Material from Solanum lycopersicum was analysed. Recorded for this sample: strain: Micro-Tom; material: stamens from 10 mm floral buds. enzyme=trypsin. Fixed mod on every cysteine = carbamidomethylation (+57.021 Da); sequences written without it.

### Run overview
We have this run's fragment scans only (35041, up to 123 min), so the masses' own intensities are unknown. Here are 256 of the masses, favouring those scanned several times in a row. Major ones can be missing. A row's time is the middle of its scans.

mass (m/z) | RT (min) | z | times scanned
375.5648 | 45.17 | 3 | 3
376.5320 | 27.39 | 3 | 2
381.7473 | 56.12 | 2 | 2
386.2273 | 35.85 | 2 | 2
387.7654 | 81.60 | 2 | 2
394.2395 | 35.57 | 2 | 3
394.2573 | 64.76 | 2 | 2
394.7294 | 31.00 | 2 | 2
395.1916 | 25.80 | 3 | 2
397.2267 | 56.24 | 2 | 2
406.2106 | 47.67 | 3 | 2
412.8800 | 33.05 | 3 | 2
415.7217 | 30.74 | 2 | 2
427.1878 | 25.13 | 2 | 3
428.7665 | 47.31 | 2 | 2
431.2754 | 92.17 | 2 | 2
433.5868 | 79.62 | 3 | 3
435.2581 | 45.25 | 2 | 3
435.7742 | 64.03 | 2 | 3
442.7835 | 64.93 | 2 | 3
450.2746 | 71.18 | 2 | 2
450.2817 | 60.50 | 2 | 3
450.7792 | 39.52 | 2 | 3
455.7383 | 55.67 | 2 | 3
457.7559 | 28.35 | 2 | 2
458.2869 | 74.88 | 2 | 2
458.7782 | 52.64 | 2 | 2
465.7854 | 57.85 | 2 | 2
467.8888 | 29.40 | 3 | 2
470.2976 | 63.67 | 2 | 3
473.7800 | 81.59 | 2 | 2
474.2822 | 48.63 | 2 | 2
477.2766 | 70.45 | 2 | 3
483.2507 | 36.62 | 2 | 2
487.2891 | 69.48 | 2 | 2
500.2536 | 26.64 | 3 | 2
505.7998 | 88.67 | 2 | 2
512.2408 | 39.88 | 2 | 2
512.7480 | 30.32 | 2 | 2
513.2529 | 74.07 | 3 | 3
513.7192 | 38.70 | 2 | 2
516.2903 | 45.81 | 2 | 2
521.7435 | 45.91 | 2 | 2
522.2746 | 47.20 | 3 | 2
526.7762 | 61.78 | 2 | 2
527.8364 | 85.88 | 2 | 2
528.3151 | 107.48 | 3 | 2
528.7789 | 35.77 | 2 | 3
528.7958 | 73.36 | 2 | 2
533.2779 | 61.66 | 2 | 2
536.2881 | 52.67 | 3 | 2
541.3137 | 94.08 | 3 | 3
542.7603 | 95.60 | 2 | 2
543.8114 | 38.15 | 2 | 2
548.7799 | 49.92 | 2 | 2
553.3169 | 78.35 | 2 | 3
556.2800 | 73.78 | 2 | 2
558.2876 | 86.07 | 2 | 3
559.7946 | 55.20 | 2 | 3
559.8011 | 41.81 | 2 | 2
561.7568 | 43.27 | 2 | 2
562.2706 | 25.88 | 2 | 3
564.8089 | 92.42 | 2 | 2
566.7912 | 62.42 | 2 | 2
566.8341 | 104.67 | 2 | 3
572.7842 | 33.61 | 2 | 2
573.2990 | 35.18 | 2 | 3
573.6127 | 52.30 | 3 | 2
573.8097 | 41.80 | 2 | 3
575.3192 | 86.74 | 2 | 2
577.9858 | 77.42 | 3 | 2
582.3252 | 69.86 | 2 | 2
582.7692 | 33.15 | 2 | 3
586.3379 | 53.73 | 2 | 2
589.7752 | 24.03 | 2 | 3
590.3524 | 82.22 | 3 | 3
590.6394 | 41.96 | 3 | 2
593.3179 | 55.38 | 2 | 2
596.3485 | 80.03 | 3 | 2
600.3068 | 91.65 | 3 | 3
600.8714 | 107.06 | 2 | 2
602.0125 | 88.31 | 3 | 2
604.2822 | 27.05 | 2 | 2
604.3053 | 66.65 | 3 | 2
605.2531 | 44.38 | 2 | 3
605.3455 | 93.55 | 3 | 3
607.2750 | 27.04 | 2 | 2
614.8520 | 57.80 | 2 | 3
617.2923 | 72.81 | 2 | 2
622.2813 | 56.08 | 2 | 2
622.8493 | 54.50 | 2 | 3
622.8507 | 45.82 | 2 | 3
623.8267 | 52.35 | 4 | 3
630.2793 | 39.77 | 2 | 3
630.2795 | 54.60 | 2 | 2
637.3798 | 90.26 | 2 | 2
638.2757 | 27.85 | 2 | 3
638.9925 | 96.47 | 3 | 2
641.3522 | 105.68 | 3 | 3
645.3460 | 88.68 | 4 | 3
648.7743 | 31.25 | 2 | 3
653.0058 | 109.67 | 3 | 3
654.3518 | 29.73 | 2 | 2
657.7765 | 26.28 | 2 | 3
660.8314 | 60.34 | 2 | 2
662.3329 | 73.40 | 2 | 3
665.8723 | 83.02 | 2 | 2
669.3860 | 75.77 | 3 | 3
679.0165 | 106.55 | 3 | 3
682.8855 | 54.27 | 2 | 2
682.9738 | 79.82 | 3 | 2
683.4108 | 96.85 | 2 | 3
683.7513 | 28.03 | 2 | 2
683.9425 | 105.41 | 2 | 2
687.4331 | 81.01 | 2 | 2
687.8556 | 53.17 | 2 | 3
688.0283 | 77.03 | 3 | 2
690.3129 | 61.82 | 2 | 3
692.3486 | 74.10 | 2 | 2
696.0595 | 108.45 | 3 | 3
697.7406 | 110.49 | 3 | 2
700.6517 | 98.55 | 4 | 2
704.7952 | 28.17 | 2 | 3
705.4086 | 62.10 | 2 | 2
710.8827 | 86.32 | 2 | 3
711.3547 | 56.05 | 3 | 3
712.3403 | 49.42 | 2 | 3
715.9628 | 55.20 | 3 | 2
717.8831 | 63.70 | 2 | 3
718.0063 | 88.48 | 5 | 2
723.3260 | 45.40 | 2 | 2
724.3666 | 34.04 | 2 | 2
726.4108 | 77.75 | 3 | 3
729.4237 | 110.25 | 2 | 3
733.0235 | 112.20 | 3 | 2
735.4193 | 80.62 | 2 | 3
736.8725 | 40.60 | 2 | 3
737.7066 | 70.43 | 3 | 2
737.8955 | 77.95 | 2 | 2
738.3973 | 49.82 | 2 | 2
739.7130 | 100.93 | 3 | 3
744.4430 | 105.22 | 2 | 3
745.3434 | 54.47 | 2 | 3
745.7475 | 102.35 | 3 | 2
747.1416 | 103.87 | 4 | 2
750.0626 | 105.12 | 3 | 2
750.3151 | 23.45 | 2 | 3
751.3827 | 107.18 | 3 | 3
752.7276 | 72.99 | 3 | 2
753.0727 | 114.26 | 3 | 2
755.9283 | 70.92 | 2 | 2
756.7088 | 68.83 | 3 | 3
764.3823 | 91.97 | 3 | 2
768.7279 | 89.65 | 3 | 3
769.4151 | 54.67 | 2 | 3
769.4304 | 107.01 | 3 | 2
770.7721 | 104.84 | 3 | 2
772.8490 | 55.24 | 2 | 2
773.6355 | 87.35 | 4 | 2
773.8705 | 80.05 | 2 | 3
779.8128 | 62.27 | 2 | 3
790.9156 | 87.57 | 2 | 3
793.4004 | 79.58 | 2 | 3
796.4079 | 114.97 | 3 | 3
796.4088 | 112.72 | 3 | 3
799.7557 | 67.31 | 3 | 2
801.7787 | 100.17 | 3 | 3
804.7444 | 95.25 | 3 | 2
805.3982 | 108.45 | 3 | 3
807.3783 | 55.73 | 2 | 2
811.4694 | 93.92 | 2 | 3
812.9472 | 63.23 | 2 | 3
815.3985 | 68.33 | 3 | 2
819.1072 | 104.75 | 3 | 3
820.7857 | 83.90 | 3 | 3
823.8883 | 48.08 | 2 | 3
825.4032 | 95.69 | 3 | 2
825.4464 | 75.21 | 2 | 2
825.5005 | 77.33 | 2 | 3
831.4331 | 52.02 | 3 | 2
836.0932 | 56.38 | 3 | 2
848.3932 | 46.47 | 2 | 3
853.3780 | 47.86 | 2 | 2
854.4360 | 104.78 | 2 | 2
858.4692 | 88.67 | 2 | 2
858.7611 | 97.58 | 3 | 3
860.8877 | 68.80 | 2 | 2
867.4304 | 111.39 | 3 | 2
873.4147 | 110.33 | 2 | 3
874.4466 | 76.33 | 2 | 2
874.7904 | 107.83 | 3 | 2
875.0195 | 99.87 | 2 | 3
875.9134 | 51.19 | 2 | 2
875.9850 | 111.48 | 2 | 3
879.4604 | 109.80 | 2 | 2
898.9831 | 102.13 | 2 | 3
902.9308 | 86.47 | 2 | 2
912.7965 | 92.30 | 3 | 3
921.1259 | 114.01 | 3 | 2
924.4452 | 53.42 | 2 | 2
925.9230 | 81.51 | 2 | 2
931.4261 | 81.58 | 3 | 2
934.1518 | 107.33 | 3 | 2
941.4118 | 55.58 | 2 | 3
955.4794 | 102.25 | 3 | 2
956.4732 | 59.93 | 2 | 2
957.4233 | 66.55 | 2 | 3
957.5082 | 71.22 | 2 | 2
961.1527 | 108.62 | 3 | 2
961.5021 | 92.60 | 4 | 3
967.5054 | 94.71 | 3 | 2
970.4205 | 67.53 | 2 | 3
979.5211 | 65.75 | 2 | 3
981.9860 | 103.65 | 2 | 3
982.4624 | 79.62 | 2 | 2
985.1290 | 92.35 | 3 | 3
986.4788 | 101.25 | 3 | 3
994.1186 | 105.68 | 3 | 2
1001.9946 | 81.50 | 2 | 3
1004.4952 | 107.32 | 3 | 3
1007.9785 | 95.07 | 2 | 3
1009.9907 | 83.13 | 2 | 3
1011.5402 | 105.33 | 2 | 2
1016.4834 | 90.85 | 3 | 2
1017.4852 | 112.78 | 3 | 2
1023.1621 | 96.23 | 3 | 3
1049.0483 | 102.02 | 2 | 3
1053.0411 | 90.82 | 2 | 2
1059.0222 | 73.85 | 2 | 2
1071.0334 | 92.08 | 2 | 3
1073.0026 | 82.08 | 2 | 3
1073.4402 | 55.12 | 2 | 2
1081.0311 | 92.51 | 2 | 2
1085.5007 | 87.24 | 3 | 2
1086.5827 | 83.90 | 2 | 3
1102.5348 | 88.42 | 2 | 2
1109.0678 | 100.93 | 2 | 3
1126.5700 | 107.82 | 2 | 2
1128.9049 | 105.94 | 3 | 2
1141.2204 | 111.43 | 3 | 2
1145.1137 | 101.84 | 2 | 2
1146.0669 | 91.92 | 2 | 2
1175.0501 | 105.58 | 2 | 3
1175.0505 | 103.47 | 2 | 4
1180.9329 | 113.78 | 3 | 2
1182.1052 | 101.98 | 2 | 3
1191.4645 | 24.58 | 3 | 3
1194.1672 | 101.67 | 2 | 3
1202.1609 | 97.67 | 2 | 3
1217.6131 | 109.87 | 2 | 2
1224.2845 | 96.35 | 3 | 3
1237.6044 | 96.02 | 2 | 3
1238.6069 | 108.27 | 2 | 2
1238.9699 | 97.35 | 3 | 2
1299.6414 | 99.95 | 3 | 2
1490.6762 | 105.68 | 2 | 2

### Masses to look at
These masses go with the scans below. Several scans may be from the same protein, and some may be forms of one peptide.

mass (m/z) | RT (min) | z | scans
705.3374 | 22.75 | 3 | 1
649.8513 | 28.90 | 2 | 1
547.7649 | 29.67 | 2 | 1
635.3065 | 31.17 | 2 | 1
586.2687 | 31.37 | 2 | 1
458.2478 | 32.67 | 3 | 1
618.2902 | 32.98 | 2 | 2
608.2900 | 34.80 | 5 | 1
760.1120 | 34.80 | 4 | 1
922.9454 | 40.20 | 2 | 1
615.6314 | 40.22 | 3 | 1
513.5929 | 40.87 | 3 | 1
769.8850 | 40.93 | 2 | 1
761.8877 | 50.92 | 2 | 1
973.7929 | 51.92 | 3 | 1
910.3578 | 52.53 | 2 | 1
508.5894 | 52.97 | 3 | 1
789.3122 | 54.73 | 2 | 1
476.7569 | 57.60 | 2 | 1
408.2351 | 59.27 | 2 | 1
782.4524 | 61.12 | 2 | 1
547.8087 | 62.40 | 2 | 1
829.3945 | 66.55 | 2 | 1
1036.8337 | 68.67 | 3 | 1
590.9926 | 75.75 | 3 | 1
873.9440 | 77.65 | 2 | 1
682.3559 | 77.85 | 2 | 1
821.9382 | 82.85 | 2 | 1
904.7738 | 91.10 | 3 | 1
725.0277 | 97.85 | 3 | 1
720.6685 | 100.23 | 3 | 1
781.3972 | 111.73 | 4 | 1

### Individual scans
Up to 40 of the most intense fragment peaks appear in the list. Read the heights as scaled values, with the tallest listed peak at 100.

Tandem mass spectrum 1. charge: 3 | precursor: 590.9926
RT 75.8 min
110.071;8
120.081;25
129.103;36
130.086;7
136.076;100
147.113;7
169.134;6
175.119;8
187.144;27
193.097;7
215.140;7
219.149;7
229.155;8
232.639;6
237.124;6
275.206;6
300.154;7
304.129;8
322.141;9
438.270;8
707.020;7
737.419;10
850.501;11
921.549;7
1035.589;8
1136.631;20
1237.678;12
Suggested sequence: VGYTITTNALDALYKK - 0.99
Annotated peaks:
- 136.08: imm. Y
- 129.10: a2
- 187.14: internal TI-28
- 1136.63: y10
- 1237.68: y11
- 850.50: y7
- 737.42: y6
- 322.14: internal GYT
- 1035.59: y9
- 438.27: y3
- 304.13: internal GYT-18
- 300.15: internal ALD
- 215.14: internal TI
- 147.11: y1
- 921.55: y8
- 130.09: y1-17
- 275.21: y2

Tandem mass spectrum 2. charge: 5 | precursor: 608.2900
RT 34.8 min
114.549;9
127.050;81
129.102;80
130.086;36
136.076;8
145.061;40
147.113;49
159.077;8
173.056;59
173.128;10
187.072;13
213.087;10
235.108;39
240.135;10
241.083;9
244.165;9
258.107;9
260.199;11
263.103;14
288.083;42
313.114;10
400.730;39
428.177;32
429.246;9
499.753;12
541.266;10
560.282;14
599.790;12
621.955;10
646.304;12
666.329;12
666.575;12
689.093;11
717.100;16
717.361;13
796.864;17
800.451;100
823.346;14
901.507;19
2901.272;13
Suggested sequence: GDDAQEKPKVEHEEGDDKETPSQDIIK - 0.90
Annotated peaks:
- 800.45: y7
- 129.10: y1-18
- 173.06: b2
- 147.11: y1
- 288.08: b3
- 145.06: a2
- 400.73: y7^2+
- 130.09: y1-17
- 428.18: internal PSQD
- 901.51: y8
- 796.86: b14^2+
- 187.07: internal DA
- 260.20: y2
- 541.27: internal PSQDI
- 258.11: internal QE
- 159.08: internal DA-28

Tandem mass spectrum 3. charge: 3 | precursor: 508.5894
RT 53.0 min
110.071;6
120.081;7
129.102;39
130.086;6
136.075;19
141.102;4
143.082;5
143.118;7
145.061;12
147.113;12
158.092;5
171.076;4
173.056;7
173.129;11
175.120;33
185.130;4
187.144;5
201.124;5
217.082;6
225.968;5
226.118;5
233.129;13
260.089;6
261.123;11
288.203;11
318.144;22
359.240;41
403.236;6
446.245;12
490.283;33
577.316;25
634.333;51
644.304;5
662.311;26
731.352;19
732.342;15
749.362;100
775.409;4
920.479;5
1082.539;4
Suggested sequence: TDKPYGIN[Deamidated]GSMALR - 0.90
Annotated peaks:
- 749.36: y7
- 634.33: y6
- 359.24: y3
- 175.12: y1
- 490.28: y4
- 662.31: b6
- 577.32: y5
- 318.14: internal PYG
- 731.35: y7-18
- 136.08: imm. Y
- 732.34: y7-17
- 233.13: internal PY-28
- 145.06: internal GS
- 288.20: y2
- 261.12: internal PY
- 173.06: internal N[Deamidated]G
- 260.09: internal N[Deamidated]GS
- 217.08: b2
- 158.09: y1-17
- 644.30: b6-18
- 775.41: b7
- 1082.54: y10
- 185.13: internal AL

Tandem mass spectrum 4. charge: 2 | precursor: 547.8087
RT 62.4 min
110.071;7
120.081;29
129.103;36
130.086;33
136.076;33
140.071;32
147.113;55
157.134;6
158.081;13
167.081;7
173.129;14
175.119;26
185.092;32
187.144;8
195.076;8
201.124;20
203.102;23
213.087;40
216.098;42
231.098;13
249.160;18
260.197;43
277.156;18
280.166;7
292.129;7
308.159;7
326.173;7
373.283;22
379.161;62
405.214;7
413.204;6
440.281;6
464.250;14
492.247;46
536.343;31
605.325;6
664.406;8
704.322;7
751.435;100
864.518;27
Suggested sequence: ETISQYIIK - 0.99
Annotated peaks:
- 751.44: y6
- 379.16: internal SQY
- 147.11: y1
- 492.25: internal ISQY
- 260.20: y2
- 216.10: internal SQ
- 213.09: b2-18
- 129.10: y1-18
- 136.08: imm. Y
- 130.09: y1-17
- 536.34: y4
- 864.52: y7
- 203.10: a2
- 373.28: y3
- 201.12: internal IS
- 277.16: internal YI
- 249.16: internal YI-28
- 173.13: internal IS-28
- 231.10: b2
- 664.41: y5
- 292.13: internal QY
- 326.17: b3-18
- 704.32: b6-18
- 405.21: internal QYI
- 413.20: b4-18

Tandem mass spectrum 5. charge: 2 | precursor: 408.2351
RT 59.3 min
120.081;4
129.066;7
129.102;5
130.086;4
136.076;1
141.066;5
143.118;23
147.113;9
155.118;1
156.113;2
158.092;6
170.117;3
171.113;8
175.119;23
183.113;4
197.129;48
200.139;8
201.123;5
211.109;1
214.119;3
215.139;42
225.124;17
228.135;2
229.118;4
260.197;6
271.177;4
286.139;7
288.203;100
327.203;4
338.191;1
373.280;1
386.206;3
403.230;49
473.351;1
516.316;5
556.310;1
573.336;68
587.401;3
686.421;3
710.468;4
Suggested sequence: ELGLDLR - 0.99
Annotated peaks:
- 288.20: y2
- 573.34: y5
- 403.23: y3
- 215.14: a2
- 143.12: internal LG-28
- 175.12: y1
- 225.12: b2-18
- 171.11: internal LG
- 286.14: internal GLD
- 158.09: y1-17
- 516.32: y4
- 201.12: internal LD-28
- 271.18: y2-17
- 229.12: internal LD
- 386.21: y3-17
- 686.42: y6
- 556.31: y5-17

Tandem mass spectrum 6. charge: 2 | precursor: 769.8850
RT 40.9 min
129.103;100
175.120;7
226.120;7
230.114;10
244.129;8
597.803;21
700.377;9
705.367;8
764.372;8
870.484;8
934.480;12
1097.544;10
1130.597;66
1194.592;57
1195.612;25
Relative to scan 3, the neutral mass is about 15.01 Da heavier. Shared peaks include that scan's y1. Moved by the same mass: that scan's y7 to 764.37, y10 to 1097.54.
Suggested sequence: TDKPYGINGSM[Oxidation]ALR - 0.90
Annotated peaks:
- 1130.60: y11-64
- 1194.59: y11
- 597.80: y11^2+
- 934.48: y9
- 1097.54: y10
- 700.38: y7-64
- 764.37: y7
- 870.48: y9-64
- 175.12: y1

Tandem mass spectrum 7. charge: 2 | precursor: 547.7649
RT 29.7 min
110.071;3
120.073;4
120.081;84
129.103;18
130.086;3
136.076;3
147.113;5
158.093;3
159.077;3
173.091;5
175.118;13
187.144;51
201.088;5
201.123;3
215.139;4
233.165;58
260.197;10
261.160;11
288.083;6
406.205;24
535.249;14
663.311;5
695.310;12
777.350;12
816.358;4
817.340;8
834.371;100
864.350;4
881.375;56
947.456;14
Suggested sequence: FLGNQEGSSR - 0.99
Annotated peaks:
- 834.37: y8
- 120.08: imm. F
- 233.17: a2
- 406.21: y4
- 947.46: y9
- 535.25: y5
- 175.12: y1
- 777.35: y7
- 261.16: b2
- 817.34: y8-17
- 663.31: y6
- 816.36: b8-17
- 158.09: y1-17

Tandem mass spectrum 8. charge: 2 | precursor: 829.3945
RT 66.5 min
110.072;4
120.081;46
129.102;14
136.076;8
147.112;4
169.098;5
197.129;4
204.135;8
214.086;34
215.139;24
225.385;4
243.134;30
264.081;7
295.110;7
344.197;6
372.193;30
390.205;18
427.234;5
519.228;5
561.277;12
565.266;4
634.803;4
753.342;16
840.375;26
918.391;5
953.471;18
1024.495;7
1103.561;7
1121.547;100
Suggested sequence: EIFM[Oxidation]PALSSTMTEGK - 0.99
Annotated peaks:
- 1121.55: y11
- 120.08: imm. F
- 243.13: b2
- 372.19: b3-18
- 840.38: y8
- 215.14: a2
- 390.21: b3
- 953.47: y9
- 753.34: y7
- 129.10: y1-18
- 561.28: y11^2+
- 204.14: y2
- 295.11: internal FM[Oxidation]
- 1024.50: y10
- 169.10: internal PA
- 519.23: b4-18
- 634.80: y12^2+
- 147.11: y1
- 565.27: y5

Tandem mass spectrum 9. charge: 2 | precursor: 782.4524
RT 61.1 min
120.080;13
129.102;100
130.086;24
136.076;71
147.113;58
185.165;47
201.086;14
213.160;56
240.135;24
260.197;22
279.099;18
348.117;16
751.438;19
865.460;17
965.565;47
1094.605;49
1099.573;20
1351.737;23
Compared with scan 4, the neutral mass is about 469.29 Da heavier. Recurring here: scan 4's y1, y2 and y6.
Suggested sequence: IVEKETISQYIIK - 0.99
Annotated peaks:
- 129.10: y1-18
- 136.08: imm. Y
- 147.11: y1
- 213.16: b2
- 1094.61: y9
- 185.17: a2
- 965.57: y8
- 130.09: y1-17
- 1351.74: y11
- 260.20: y2
- 751.44: y6

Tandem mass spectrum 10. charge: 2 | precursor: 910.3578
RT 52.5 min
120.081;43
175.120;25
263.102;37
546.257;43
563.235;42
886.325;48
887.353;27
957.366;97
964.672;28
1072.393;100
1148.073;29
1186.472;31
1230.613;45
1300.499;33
Suggested sequence: FDAGEDLDACYGNCGR - 0.90
Annotated peaks:
- 1072.39: y9
- 957.37: y8
- 886.33: y7
- 120.08: imm. F
- 563.24: y5
- 263.10: b2
- 1300.50: y11
- 175.12: y1

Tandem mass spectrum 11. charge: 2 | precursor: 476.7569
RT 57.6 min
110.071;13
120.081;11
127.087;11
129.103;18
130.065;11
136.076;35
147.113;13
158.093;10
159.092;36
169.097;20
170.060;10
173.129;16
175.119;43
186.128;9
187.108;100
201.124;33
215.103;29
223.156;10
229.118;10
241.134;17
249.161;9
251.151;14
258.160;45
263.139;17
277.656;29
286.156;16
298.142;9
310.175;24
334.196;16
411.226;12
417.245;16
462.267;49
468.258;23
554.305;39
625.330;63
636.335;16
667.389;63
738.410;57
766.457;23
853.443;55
Suggested sequence: VDLYSLSR - 0.99
Annotated peaks:
- 187.11: a2
- 625.33: y5
- 738.41: y6
- 853.44: y7
- 462.27: y4
- 175.12: y1
- 136.08: imm. Y
- 201.12: internal SL
- 215.10: b2
- 310.18: b3-18
- 173.13: internal SL-28
- 158.09: y1-17
- 229.12: internal DL
Another precursor seems to contribute: WVIHIER, 2+, precursor 476.77. Ions: b2 286.16, y3 417.25, y4 554.31, y5 667.39, y6 766.46

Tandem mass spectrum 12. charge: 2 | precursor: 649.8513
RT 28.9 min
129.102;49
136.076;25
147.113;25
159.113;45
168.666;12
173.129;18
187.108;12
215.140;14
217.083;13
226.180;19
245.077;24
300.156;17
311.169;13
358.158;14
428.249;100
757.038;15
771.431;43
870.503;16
Suggested sequence: EDLAVQSKPPSK - 0.99
Annotated peaks:
- 428.25: y4
- 129.10: y1-18
- 771.43: y7
- 147.11: y1
- 245.08: b2
- 300.16: internal DLA
- 870.50: y8
- 358.16: b3
- 217.08: a2

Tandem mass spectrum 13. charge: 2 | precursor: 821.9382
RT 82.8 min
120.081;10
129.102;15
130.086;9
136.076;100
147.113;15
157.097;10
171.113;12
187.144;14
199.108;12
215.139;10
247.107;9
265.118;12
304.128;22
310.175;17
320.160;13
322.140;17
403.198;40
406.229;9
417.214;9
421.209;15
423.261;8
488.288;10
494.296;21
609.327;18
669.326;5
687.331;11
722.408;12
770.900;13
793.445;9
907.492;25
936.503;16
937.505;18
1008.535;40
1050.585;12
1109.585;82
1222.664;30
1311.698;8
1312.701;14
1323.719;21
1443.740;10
Relative to scan 1, the neutral mass is about 128.09 Da lighter. The peaks in common include scan 1's y1. Shifted by that mass: scan 1's y3 to 310.18 (y2 here), y6 to 609.33 (y5 here), y7 to 722.41 (y6 here), y8 to 793.45 (y7 here), y9 to 907.49 (y8 here).
Suggested sequence: VGYTITTNALDALYK - 0.99
Annotated peaks:
- 136.08: imm. Y
- 1109.59: y10
- 1008.54: y9
- 403.20: b4-18
- 1222.66: y11
- 907.49: y8
- 304.13: internal GYT-18
- 494.30: y4
- 1323.72: y12
- 609.33: y5
- 310.18: y2
- 322.14: internal GYT
- 129.10: a2
- 147.11: y1
- 421.21: b4
- 187.14: internal TI-28
- 320.16: b3
- 265.12: internal YT
- 722.41: y6
- 215.14: internal TI
- 157.10: b2
- 406.23: y3-17
- 247.11: internal YT-18
- 130.09: y1-17
- 793.45: y7
- 423.26: y3

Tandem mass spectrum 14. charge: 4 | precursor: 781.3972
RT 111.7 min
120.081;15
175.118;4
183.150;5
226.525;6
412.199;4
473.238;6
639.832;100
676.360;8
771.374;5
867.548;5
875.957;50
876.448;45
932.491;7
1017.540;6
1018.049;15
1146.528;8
Suggested sequence: ESSGGPWQFIGLLPLFDPPRHDSAETIR - 0.45; alternatively ESTGGPWQFVGLLPLFDPPRHDSAETIR - 0.45
More than one sequence is compatible with the scan.
Annotated peaks for the leading candidate:
- 639.83: y11^2+
- 875.96: y15^2+
- 120.08: imm. F
- 1018.05: y18^2+ isotope
- 676.36: y6
- 1146.53: b11
- 932.49: y16^2+
- 1017.54: y18^2+
- 473.24: internal PLFD
- 175.12: y1
- 412.20: internal PWQ

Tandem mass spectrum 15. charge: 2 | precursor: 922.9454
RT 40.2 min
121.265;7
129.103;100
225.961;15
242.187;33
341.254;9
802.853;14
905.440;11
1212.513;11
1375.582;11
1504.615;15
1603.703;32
Suggested sequence: LKVEYEEEEYEKEK - 0.90
Annotated peaks:
- 129.10: y1-18
- 242.19: b2
- 1603.70: y12
- 1504.62: y11
- 1375.58: y10
- 1212.51: y9
- 341.25: b3

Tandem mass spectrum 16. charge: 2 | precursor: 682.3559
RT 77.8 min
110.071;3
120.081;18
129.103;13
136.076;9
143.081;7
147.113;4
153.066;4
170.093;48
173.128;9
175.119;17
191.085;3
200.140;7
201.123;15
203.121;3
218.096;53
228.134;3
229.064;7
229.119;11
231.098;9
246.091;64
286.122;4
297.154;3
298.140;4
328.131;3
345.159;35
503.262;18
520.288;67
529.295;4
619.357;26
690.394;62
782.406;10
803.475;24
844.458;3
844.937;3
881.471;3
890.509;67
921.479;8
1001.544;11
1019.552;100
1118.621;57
Suggested sequence: NMVESLAVPTFR - 0.99
Annotated peaks:
- 1019.55: y9
- 520.29: y4
- 890.51: y8
- 246.09: b2
- 690.39: y6
- 1118.62: y10
- 218.10: a2
- 345.16: b3
- 619.36: y5
- 803.48: y7
- 120.08: imm. F
- 503.26: y4-17
- 175.12: y1
- 201.12: internal SL
- 1001.54: y9-18
- 229.12: internal VE
- 173.13: internal SL-28
- 229.06: b2-17
- 328.13: b3-17

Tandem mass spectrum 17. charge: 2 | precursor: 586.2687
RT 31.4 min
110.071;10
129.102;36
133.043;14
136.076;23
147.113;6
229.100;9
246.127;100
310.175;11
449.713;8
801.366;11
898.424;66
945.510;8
Suggested sequence: CIPTSSSEYK - 0.90
Annotated peaks:
- 246.13: a2
- 898.42: y8
- 129.10: y1-18
- 136.08: imm. Y
- 133.04: a1
- 310.18: y2
- 801.37: y7
- 449.71: y8^2+
- 147.11: y1

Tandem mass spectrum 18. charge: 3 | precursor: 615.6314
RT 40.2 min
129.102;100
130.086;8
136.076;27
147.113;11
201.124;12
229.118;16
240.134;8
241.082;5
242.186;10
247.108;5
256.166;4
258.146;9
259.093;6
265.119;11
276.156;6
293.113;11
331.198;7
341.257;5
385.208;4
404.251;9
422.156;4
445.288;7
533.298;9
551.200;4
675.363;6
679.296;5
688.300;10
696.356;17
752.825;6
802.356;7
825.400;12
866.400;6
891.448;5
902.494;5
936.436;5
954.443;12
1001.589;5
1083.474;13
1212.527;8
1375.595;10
Same neutral mass as scan 15, in a different charge state and at about the same time. The peaks in common include scan 15's b2, b3, y9 and y10.
Suggested sequence: LKVEYEEEEYEKEK - 0.99
Annotated peaks:
- 129.10: y1-18
- 136.08: imm. Y
- 696.36: y5
- 229.12: internal VE
- 825.40: y6
- 201.12: internal VE-28
- 954.44: y7
- 265.12: internal EY-28
- 293.11: internal EY
- 147.11: y1
- 688.30: y10^2+
- 242.19: b2
- 1375.60: y10
- 533.30: y4
- 258.15: y2-18
- 404.25: y3
- 1212.53: y9
- 130.09: y1-17
- 802.36: y12^2+
- 259.09: internal EE
- 752.83: y11^2+
- 276.16: y2
- 866.40: y13^2+
- 241.08: internal EE-18
- 891.45: b7
- 936.44: y7-18
- 341.26: b3
- 679.30: y10-18^2+
- 422.16: internal EYE
- 551.20: internal EYEE

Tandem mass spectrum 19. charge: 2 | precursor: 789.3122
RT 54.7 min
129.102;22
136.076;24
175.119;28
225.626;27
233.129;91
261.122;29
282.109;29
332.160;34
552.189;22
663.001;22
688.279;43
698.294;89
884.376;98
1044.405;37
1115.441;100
Suggested sequence: DSPYACWGGCYNK - 0.90
Annotated peaks:
- 1115.44: y9
- 884.38: y7
- 233.13: internal PY-28
- 698.29: y6
- 688.28: y11^2+
- 1044.41: y8
- 332.16: internal PYA
- 282.11: b3-18
- 261.12: internal PY
- 136.08: imm. Y
- 129.10: y1-18

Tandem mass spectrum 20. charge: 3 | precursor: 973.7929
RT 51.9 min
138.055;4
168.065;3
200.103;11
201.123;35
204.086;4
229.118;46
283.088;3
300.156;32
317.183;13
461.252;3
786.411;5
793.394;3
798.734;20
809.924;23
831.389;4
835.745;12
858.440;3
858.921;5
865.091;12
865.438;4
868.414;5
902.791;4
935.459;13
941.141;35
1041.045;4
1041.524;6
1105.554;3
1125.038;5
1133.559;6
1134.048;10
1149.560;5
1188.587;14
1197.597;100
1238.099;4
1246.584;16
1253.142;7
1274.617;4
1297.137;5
Suggested sequence: unknown

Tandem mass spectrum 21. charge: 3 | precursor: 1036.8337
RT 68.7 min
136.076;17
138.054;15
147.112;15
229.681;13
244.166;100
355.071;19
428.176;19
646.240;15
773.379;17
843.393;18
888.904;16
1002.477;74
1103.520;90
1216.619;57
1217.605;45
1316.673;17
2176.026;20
Suggested sequence: ETPSQDINNKDTISSYVLTGDDTQEIPK - 0.60
Annotated peaks:
- 244.17: y2
- 1103.52: y10
- 1002.48: y9
- 1216.62: y11
- 1217.61: y22-17^2+
- 428.18: internal PSQD
- 136.08: imm. Y
- 888.90: b16-17^2+
- 147.11: y1

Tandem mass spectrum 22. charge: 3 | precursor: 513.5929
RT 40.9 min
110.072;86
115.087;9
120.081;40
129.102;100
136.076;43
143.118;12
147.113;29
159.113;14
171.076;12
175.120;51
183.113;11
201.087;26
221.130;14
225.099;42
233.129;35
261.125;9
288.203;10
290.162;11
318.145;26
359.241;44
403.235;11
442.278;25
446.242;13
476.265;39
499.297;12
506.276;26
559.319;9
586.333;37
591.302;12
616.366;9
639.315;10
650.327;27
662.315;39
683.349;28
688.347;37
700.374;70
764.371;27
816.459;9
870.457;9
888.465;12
Relative to scan 3, the neutral mass is about 15.01 Da heavier. Shared peaks include that scan's b6, y1, y2 and y3. Shifted by that mass: scan 3's y7 to 764.37.
Suggested sequence: TDKPYGINGSM[Oxidation]ALR - 0.99
Annotated peaks:
- 700.37: y7-64
- 175.12: y1
- 359.24: y3
- 136.08: imm. Y
- 662.32: b6
- 586.33: y6-64
- 764.37: y7
- 650.33: y6
- 318.15: internal PYG
- 506.28: y4
- 442.28: y4-64
- 446.24: internal KPYG
- 288.20: y2

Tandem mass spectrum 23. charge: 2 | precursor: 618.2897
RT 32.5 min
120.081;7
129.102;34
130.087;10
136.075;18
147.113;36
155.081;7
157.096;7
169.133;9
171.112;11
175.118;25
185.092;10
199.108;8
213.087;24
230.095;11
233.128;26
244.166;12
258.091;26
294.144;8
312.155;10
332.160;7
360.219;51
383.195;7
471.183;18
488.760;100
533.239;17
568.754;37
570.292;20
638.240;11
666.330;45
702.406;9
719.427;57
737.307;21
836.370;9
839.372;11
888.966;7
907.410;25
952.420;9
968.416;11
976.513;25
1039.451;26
Suggested sequence: VPSGNDPCYVK - 0.95
Annotated peaks:
- 666.33: y5
- 568.75: y10^2+
- 147.11: y1
- 129.10: y1-18
- 1039.45: y9
- 136.08: imm. Y
- 471.18: internal PSGND
- 130.09: y1-17
- 169.13: a2
- 952.42: y8

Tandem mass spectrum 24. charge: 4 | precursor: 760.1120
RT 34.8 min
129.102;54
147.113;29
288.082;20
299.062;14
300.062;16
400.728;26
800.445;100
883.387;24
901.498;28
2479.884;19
Same neutral mass as scan 2, at another charge and at about the same time. The peaks in common include scan 2's b3, y1, y7, y7^2+ and y8.
Suggested sequence: GDDAQEKPKVEHEEGDDKETPSQDIIK - 0.60
Annotated peaks:
- 800.45: y7
- 129.10: y1-18
- 147.11: y1
- 901.50: y8
- 400.73: y7^2+
- 288.08: b3

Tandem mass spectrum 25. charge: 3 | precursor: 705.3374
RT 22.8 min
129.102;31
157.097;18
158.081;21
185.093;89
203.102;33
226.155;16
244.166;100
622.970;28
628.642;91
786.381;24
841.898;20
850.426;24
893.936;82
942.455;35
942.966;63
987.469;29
Suggested sequence: ETPSQDINNKGDDAQEKPK - 0.90
Annotated peaks:
- 244.17: y2
- 628.64: y17^3+
- 185.09: internal PS
- 893.94: y16^2+
- 942.46: y17^2+
- 203.10: a2
- 129.10: y1-18
- 987.47: y9
- 786.38: y14^2+
- 850.43: y15^2+
- 841.90: y15-17^2+
- 157.10: internal PS-28
- 226.16: y2-18

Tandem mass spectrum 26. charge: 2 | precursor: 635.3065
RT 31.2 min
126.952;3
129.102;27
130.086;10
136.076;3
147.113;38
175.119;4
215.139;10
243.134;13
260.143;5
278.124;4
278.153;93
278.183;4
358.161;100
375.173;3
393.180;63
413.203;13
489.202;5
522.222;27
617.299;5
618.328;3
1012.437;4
Suggested sequence: unknown

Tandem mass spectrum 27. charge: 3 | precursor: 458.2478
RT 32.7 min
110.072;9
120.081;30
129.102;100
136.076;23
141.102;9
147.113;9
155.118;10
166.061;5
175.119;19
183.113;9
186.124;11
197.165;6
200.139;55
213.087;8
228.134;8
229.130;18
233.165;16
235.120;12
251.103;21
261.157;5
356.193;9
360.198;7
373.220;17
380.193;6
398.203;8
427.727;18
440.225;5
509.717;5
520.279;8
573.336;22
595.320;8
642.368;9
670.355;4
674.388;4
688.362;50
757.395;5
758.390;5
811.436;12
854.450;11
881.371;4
Suggested sequence: unknown

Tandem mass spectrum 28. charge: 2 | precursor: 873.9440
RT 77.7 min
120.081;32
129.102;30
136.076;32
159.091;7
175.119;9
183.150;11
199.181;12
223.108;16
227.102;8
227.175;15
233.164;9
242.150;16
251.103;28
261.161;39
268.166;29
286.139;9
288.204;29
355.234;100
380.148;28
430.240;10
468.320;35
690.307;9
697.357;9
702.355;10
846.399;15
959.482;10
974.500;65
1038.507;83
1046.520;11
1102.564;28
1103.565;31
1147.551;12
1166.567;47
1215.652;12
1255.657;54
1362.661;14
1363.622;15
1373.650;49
Suggested sequence: IFLPETSLGSPDSDLR - 0.90
Annotated peaks:
- 1373.65: y13
- 261.16: b2
- 120.08: imm. F
- 288.20: y2
- 846.40: y8
- 1147.55: y11
- 1046.52: y10
- 959.48: y9
- 702.36: y6
- 175.12: y1
- 233.16: a2

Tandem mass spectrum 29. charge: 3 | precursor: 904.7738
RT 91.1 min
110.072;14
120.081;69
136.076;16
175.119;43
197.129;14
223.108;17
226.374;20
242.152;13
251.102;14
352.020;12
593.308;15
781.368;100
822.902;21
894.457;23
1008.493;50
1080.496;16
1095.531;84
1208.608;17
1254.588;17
Suggested sequence: QLQPHEYTTGTFTLSNLGMFGVDR - 0.90
Annotated peaks:
- 781.37: y7
- 1095.53: y10
- 120.08: imm. F
- 1008.49: y9
- 175.12: y1
- 894.46: y8
- 1208.61: y11
- 1080.50: b9-18
- 136.08: imm. Y
- 593.31: y5
- 110.07: imm. H
- 242.15: b2

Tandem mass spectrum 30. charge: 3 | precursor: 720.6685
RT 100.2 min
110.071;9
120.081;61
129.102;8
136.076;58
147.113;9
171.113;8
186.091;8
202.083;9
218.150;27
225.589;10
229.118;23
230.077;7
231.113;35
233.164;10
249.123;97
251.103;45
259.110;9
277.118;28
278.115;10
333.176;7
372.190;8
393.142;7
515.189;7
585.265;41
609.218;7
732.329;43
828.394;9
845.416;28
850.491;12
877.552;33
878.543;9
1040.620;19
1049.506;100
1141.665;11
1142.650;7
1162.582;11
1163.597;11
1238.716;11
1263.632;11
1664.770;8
Suggested sequence: EFLDYNDTIGFIFHDDAK - 0.99
Annotated peaks:
- 1049.51: y9
- 249.12: a2
- 120.08: imm. F
- 136.08: imm. Y
- 732.33: y6
- 585.27: y5
- 845.42: y7
- 277.12: b2
- 218.15: y2
- 229.12: internal LD
- 1263.63: y11
- 1162.58: y10
- 278.12: internal YN
- 110.07: imm. H
- 259.11: b2-18
- 147.11: y1
- 828.39: y14^2+
- 202.08: internal ND-28
- 129.10: y1-18
- 171.11: internal IG
- 372.19: b3-18
- 393.14: internal DYN
- 515.19: internal FHDD
- 333.18: y3
- 230.08: internal ND

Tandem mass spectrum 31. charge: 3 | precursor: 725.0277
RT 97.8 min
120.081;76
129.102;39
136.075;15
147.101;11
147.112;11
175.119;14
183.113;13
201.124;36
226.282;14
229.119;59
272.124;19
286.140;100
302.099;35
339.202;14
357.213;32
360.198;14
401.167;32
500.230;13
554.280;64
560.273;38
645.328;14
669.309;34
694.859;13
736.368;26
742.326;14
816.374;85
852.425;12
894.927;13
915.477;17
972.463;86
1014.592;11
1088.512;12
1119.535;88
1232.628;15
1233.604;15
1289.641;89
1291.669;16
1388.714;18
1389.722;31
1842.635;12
Suggested sequence: IDGVDGEVVGLFGVFDGHGGAR - 0.99
Annotated peaks:
- 286.14: b3
- 1289.64: y13
- 1119.54: y11
- 972.46: y10
- 816.37: y8
- 120.08: imm. F
- 554.28: y6
- 229.12: b2
- 560.27: y11^2+
- 201.12: a2
- 302.10: internal DGE
- 669.31: y7
- 401.17: internal VDGE
- 1389.72: y14 isotope
- 272.12: internal DGV
- 1388.71: y14
- 1232.63: y12
- 360.20: y4
- 175.12: y1
- 645.33: y13^2+
- 694.86: y14^2+
- 500.23: b5
- 894.93: y18^2+

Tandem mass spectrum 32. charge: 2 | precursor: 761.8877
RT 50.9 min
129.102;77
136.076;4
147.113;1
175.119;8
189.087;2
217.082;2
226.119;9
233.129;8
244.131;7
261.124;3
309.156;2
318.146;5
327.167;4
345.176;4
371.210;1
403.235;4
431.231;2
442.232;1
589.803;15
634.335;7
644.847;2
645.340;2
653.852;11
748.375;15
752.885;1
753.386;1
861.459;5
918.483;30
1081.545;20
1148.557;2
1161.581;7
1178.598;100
Compared with scan 3, the neutral mass is about 0.99 Da lighter. Shared peaks include scan 3's b2, y1 and y6. Moved by the same mass: that scan's y7 to 748.38, y10 to 1081.55.
Suggested sequence: TDKPYGINGSMALR - 0.99
Annotated peaks:
- 1178.60: y11
- 918.48: y9
- 1081.55: y10
- 748.38: y7
- 589.80: y11^2+
- 653.85: y12^2+
- 233.13: internal PY-28
- 175.12: y1
- 634.34: y6
- 1161.58: y11-17
- 244.13: internal DK
- 861.46: y8
- 318.15: internal PYG
- 327.17: b3-18
- 136.08: imm. Y
- 345.18: b3
- 261.12: internal PY
- 217.08: b2
- 644.85: y12-18^2+
- 645.34: y12-17^2+
- 431.23: y8^2+
- 189.09: a2
- 753.39: precursor-18^2+ isotope
- 752.89: precursor-18^2+
- 442.23: b4

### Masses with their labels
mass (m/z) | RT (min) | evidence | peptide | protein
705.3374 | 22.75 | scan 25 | ETPSQDINNKGDDAQEKPK | Systemin (P27058)
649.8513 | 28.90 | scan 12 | EDLAVQSKPPSK | Systemin (P27058)
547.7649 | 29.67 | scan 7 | FLGNQEGSSR | Peroxidase (A0A3Q7JDV8)
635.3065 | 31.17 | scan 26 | not assigned | -
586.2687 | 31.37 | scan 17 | CIPTSSSEYK | Knottin scorpion toxin-like domain-containing protein (A0A3Q7HRT6)
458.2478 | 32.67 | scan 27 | not assigned | -
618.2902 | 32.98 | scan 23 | VPSGNDPCYVK | Knottin scorpion toxin-like domain-containing protein (A0A3Q7HRT6)
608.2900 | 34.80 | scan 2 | GDDAQEKPKVEHEEGDDKETPSQDIIK | Systemin (P27058)
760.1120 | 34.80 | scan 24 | GDDAQEKPKVEHEEGDDKETPSQDIIK (uncertain) | Systemin (P27058), if the peptide is right
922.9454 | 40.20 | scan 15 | LKVEYEEEEYEKEK | Systemin (P27058)
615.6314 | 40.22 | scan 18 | LKVEYEEEEYEKEK | Systemin (P27058)
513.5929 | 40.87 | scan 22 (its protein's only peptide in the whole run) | TDKPYGINGSM[Oxidation]ALR | PSBR (rests on one peptide)
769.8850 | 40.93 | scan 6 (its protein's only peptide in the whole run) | TDKPYGINGSM[Oxidation]ALR | PSBR (rests on one peptide)
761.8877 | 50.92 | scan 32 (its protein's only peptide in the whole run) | TDKPYGINGSMALR | PSBR (rests on one peptide)
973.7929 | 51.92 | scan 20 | not assigned | -
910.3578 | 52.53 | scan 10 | FDAGEDLDACYGNCGR | Knottin scorpion toxin-like domain-containing protein (A0A3Q7HRT6)
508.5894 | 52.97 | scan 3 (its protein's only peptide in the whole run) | TDKPYGIN[Deamidated]GSMALR | PSBR (rests on one peptide)
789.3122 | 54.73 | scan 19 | DSPYACWGGCYNK | Knottin scorpion toxin-like domain-containing protein (A0A3Q7HRT6)
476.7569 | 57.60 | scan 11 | VDLYSLSR | Dihydrolipoamide acetyltransferase component of pyruvate dehydrogenase complex (A0A3Q7IT31)
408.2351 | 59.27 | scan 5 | ELGLDLR | Dihydrolipoamide acetyltransferase component of pyruvate dehydrogenase complex (A0A3Q7IT31)
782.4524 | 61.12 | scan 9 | IVEKETISQYIIK | Systemin (P27058)
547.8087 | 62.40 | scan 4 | ETISQYIIK | Systemin (P27058)
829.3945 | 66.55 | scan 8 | EIFM[Oxidation]PALSSTMTEGK | Dihydrolipoamide acetyltransferase component of pyruvate dehydrogenase complex (A0A3Q7IT31)
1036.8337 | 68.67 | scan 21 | ETPSQDINNKDTISSYVLTGDDTQEIPK (uncertain) | a variant or close relative of Systemin (P27058), if the peptide is right
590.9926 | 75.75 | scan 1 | VGYTITTNALDALYKK | Dihydrolipoamide acetyltransferase component of pyruvate dehydrogenase complex (A0A3Q7IT31)
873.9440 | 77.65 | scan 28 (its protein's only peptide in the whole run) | IFLPETSLGSPDSDLR | Alpha/beta hydrolase fold-3 domain-containing protein (A0A3Q7FE45) (rests on one peptide)
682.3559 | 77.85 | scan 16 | NMVESLAVPTFR | Dihydrolipoamide acetyltransferase component of pyruvate dehydrogenase complex (A0A3Q7IT31)
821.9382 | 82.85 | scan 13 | VGYTITTNALDALYK | Dihydrolipoamide acetyltransferase component of pyruvate dehydrogenase complex (A0A3Q7IT31)
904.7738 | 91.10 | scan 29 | QLQPHEYTTGTFTLSNLGMFGVDR | Dihydrolipoamide acetyltransferase component of pyruvate dehydrogenase complex (A0A3Q7IT31)
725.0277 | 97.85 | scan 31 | IDGVDGEVVGLFGVFDGHGGAR | Peroxidase (A0A3Q7JDV8)
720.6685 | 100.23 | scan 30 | EFLDYNDTIGFIFHDDAK | eIF4E2
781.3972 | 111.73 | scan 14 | ESSGGPWQFIGLLPLFDPPRHDSAETIR (only a guess) | -

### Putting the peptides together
- Scans 1, 5, 8, 11, 13, 16 and 29: 7 peptides of Dihydrolipoamide acetyltransferase component of pyruvate dehydrogenase complex (A0A3Q7IT31). These scans cover residues 40-54, 195-201, 262-289, 354-361 and 374-397 of its 468 residues.
- Scans 2, 4, 9, 12, 15, 18 and 25: 6 peptides of Systemin (P27058). These scans cover residues 78-90, 101-114, 119-155 and 176-187 of its 200 residues. Scans 21 and 24 may belong here too.
- Scans 7 and 31: 2 peptides of Peroxidase (A0A3Q7JDV8). These scans cover residues 474-495 and 699-708 of its 712 residues.
- Scans 10, 17, 19 and 23: 4 peptides of Knottin scorpion toxin-like domain-containing protein (A0A3Q7HRT6). These scans cover residues 28-40, 50-60, 65-74 and 91-106 of its 110 residues.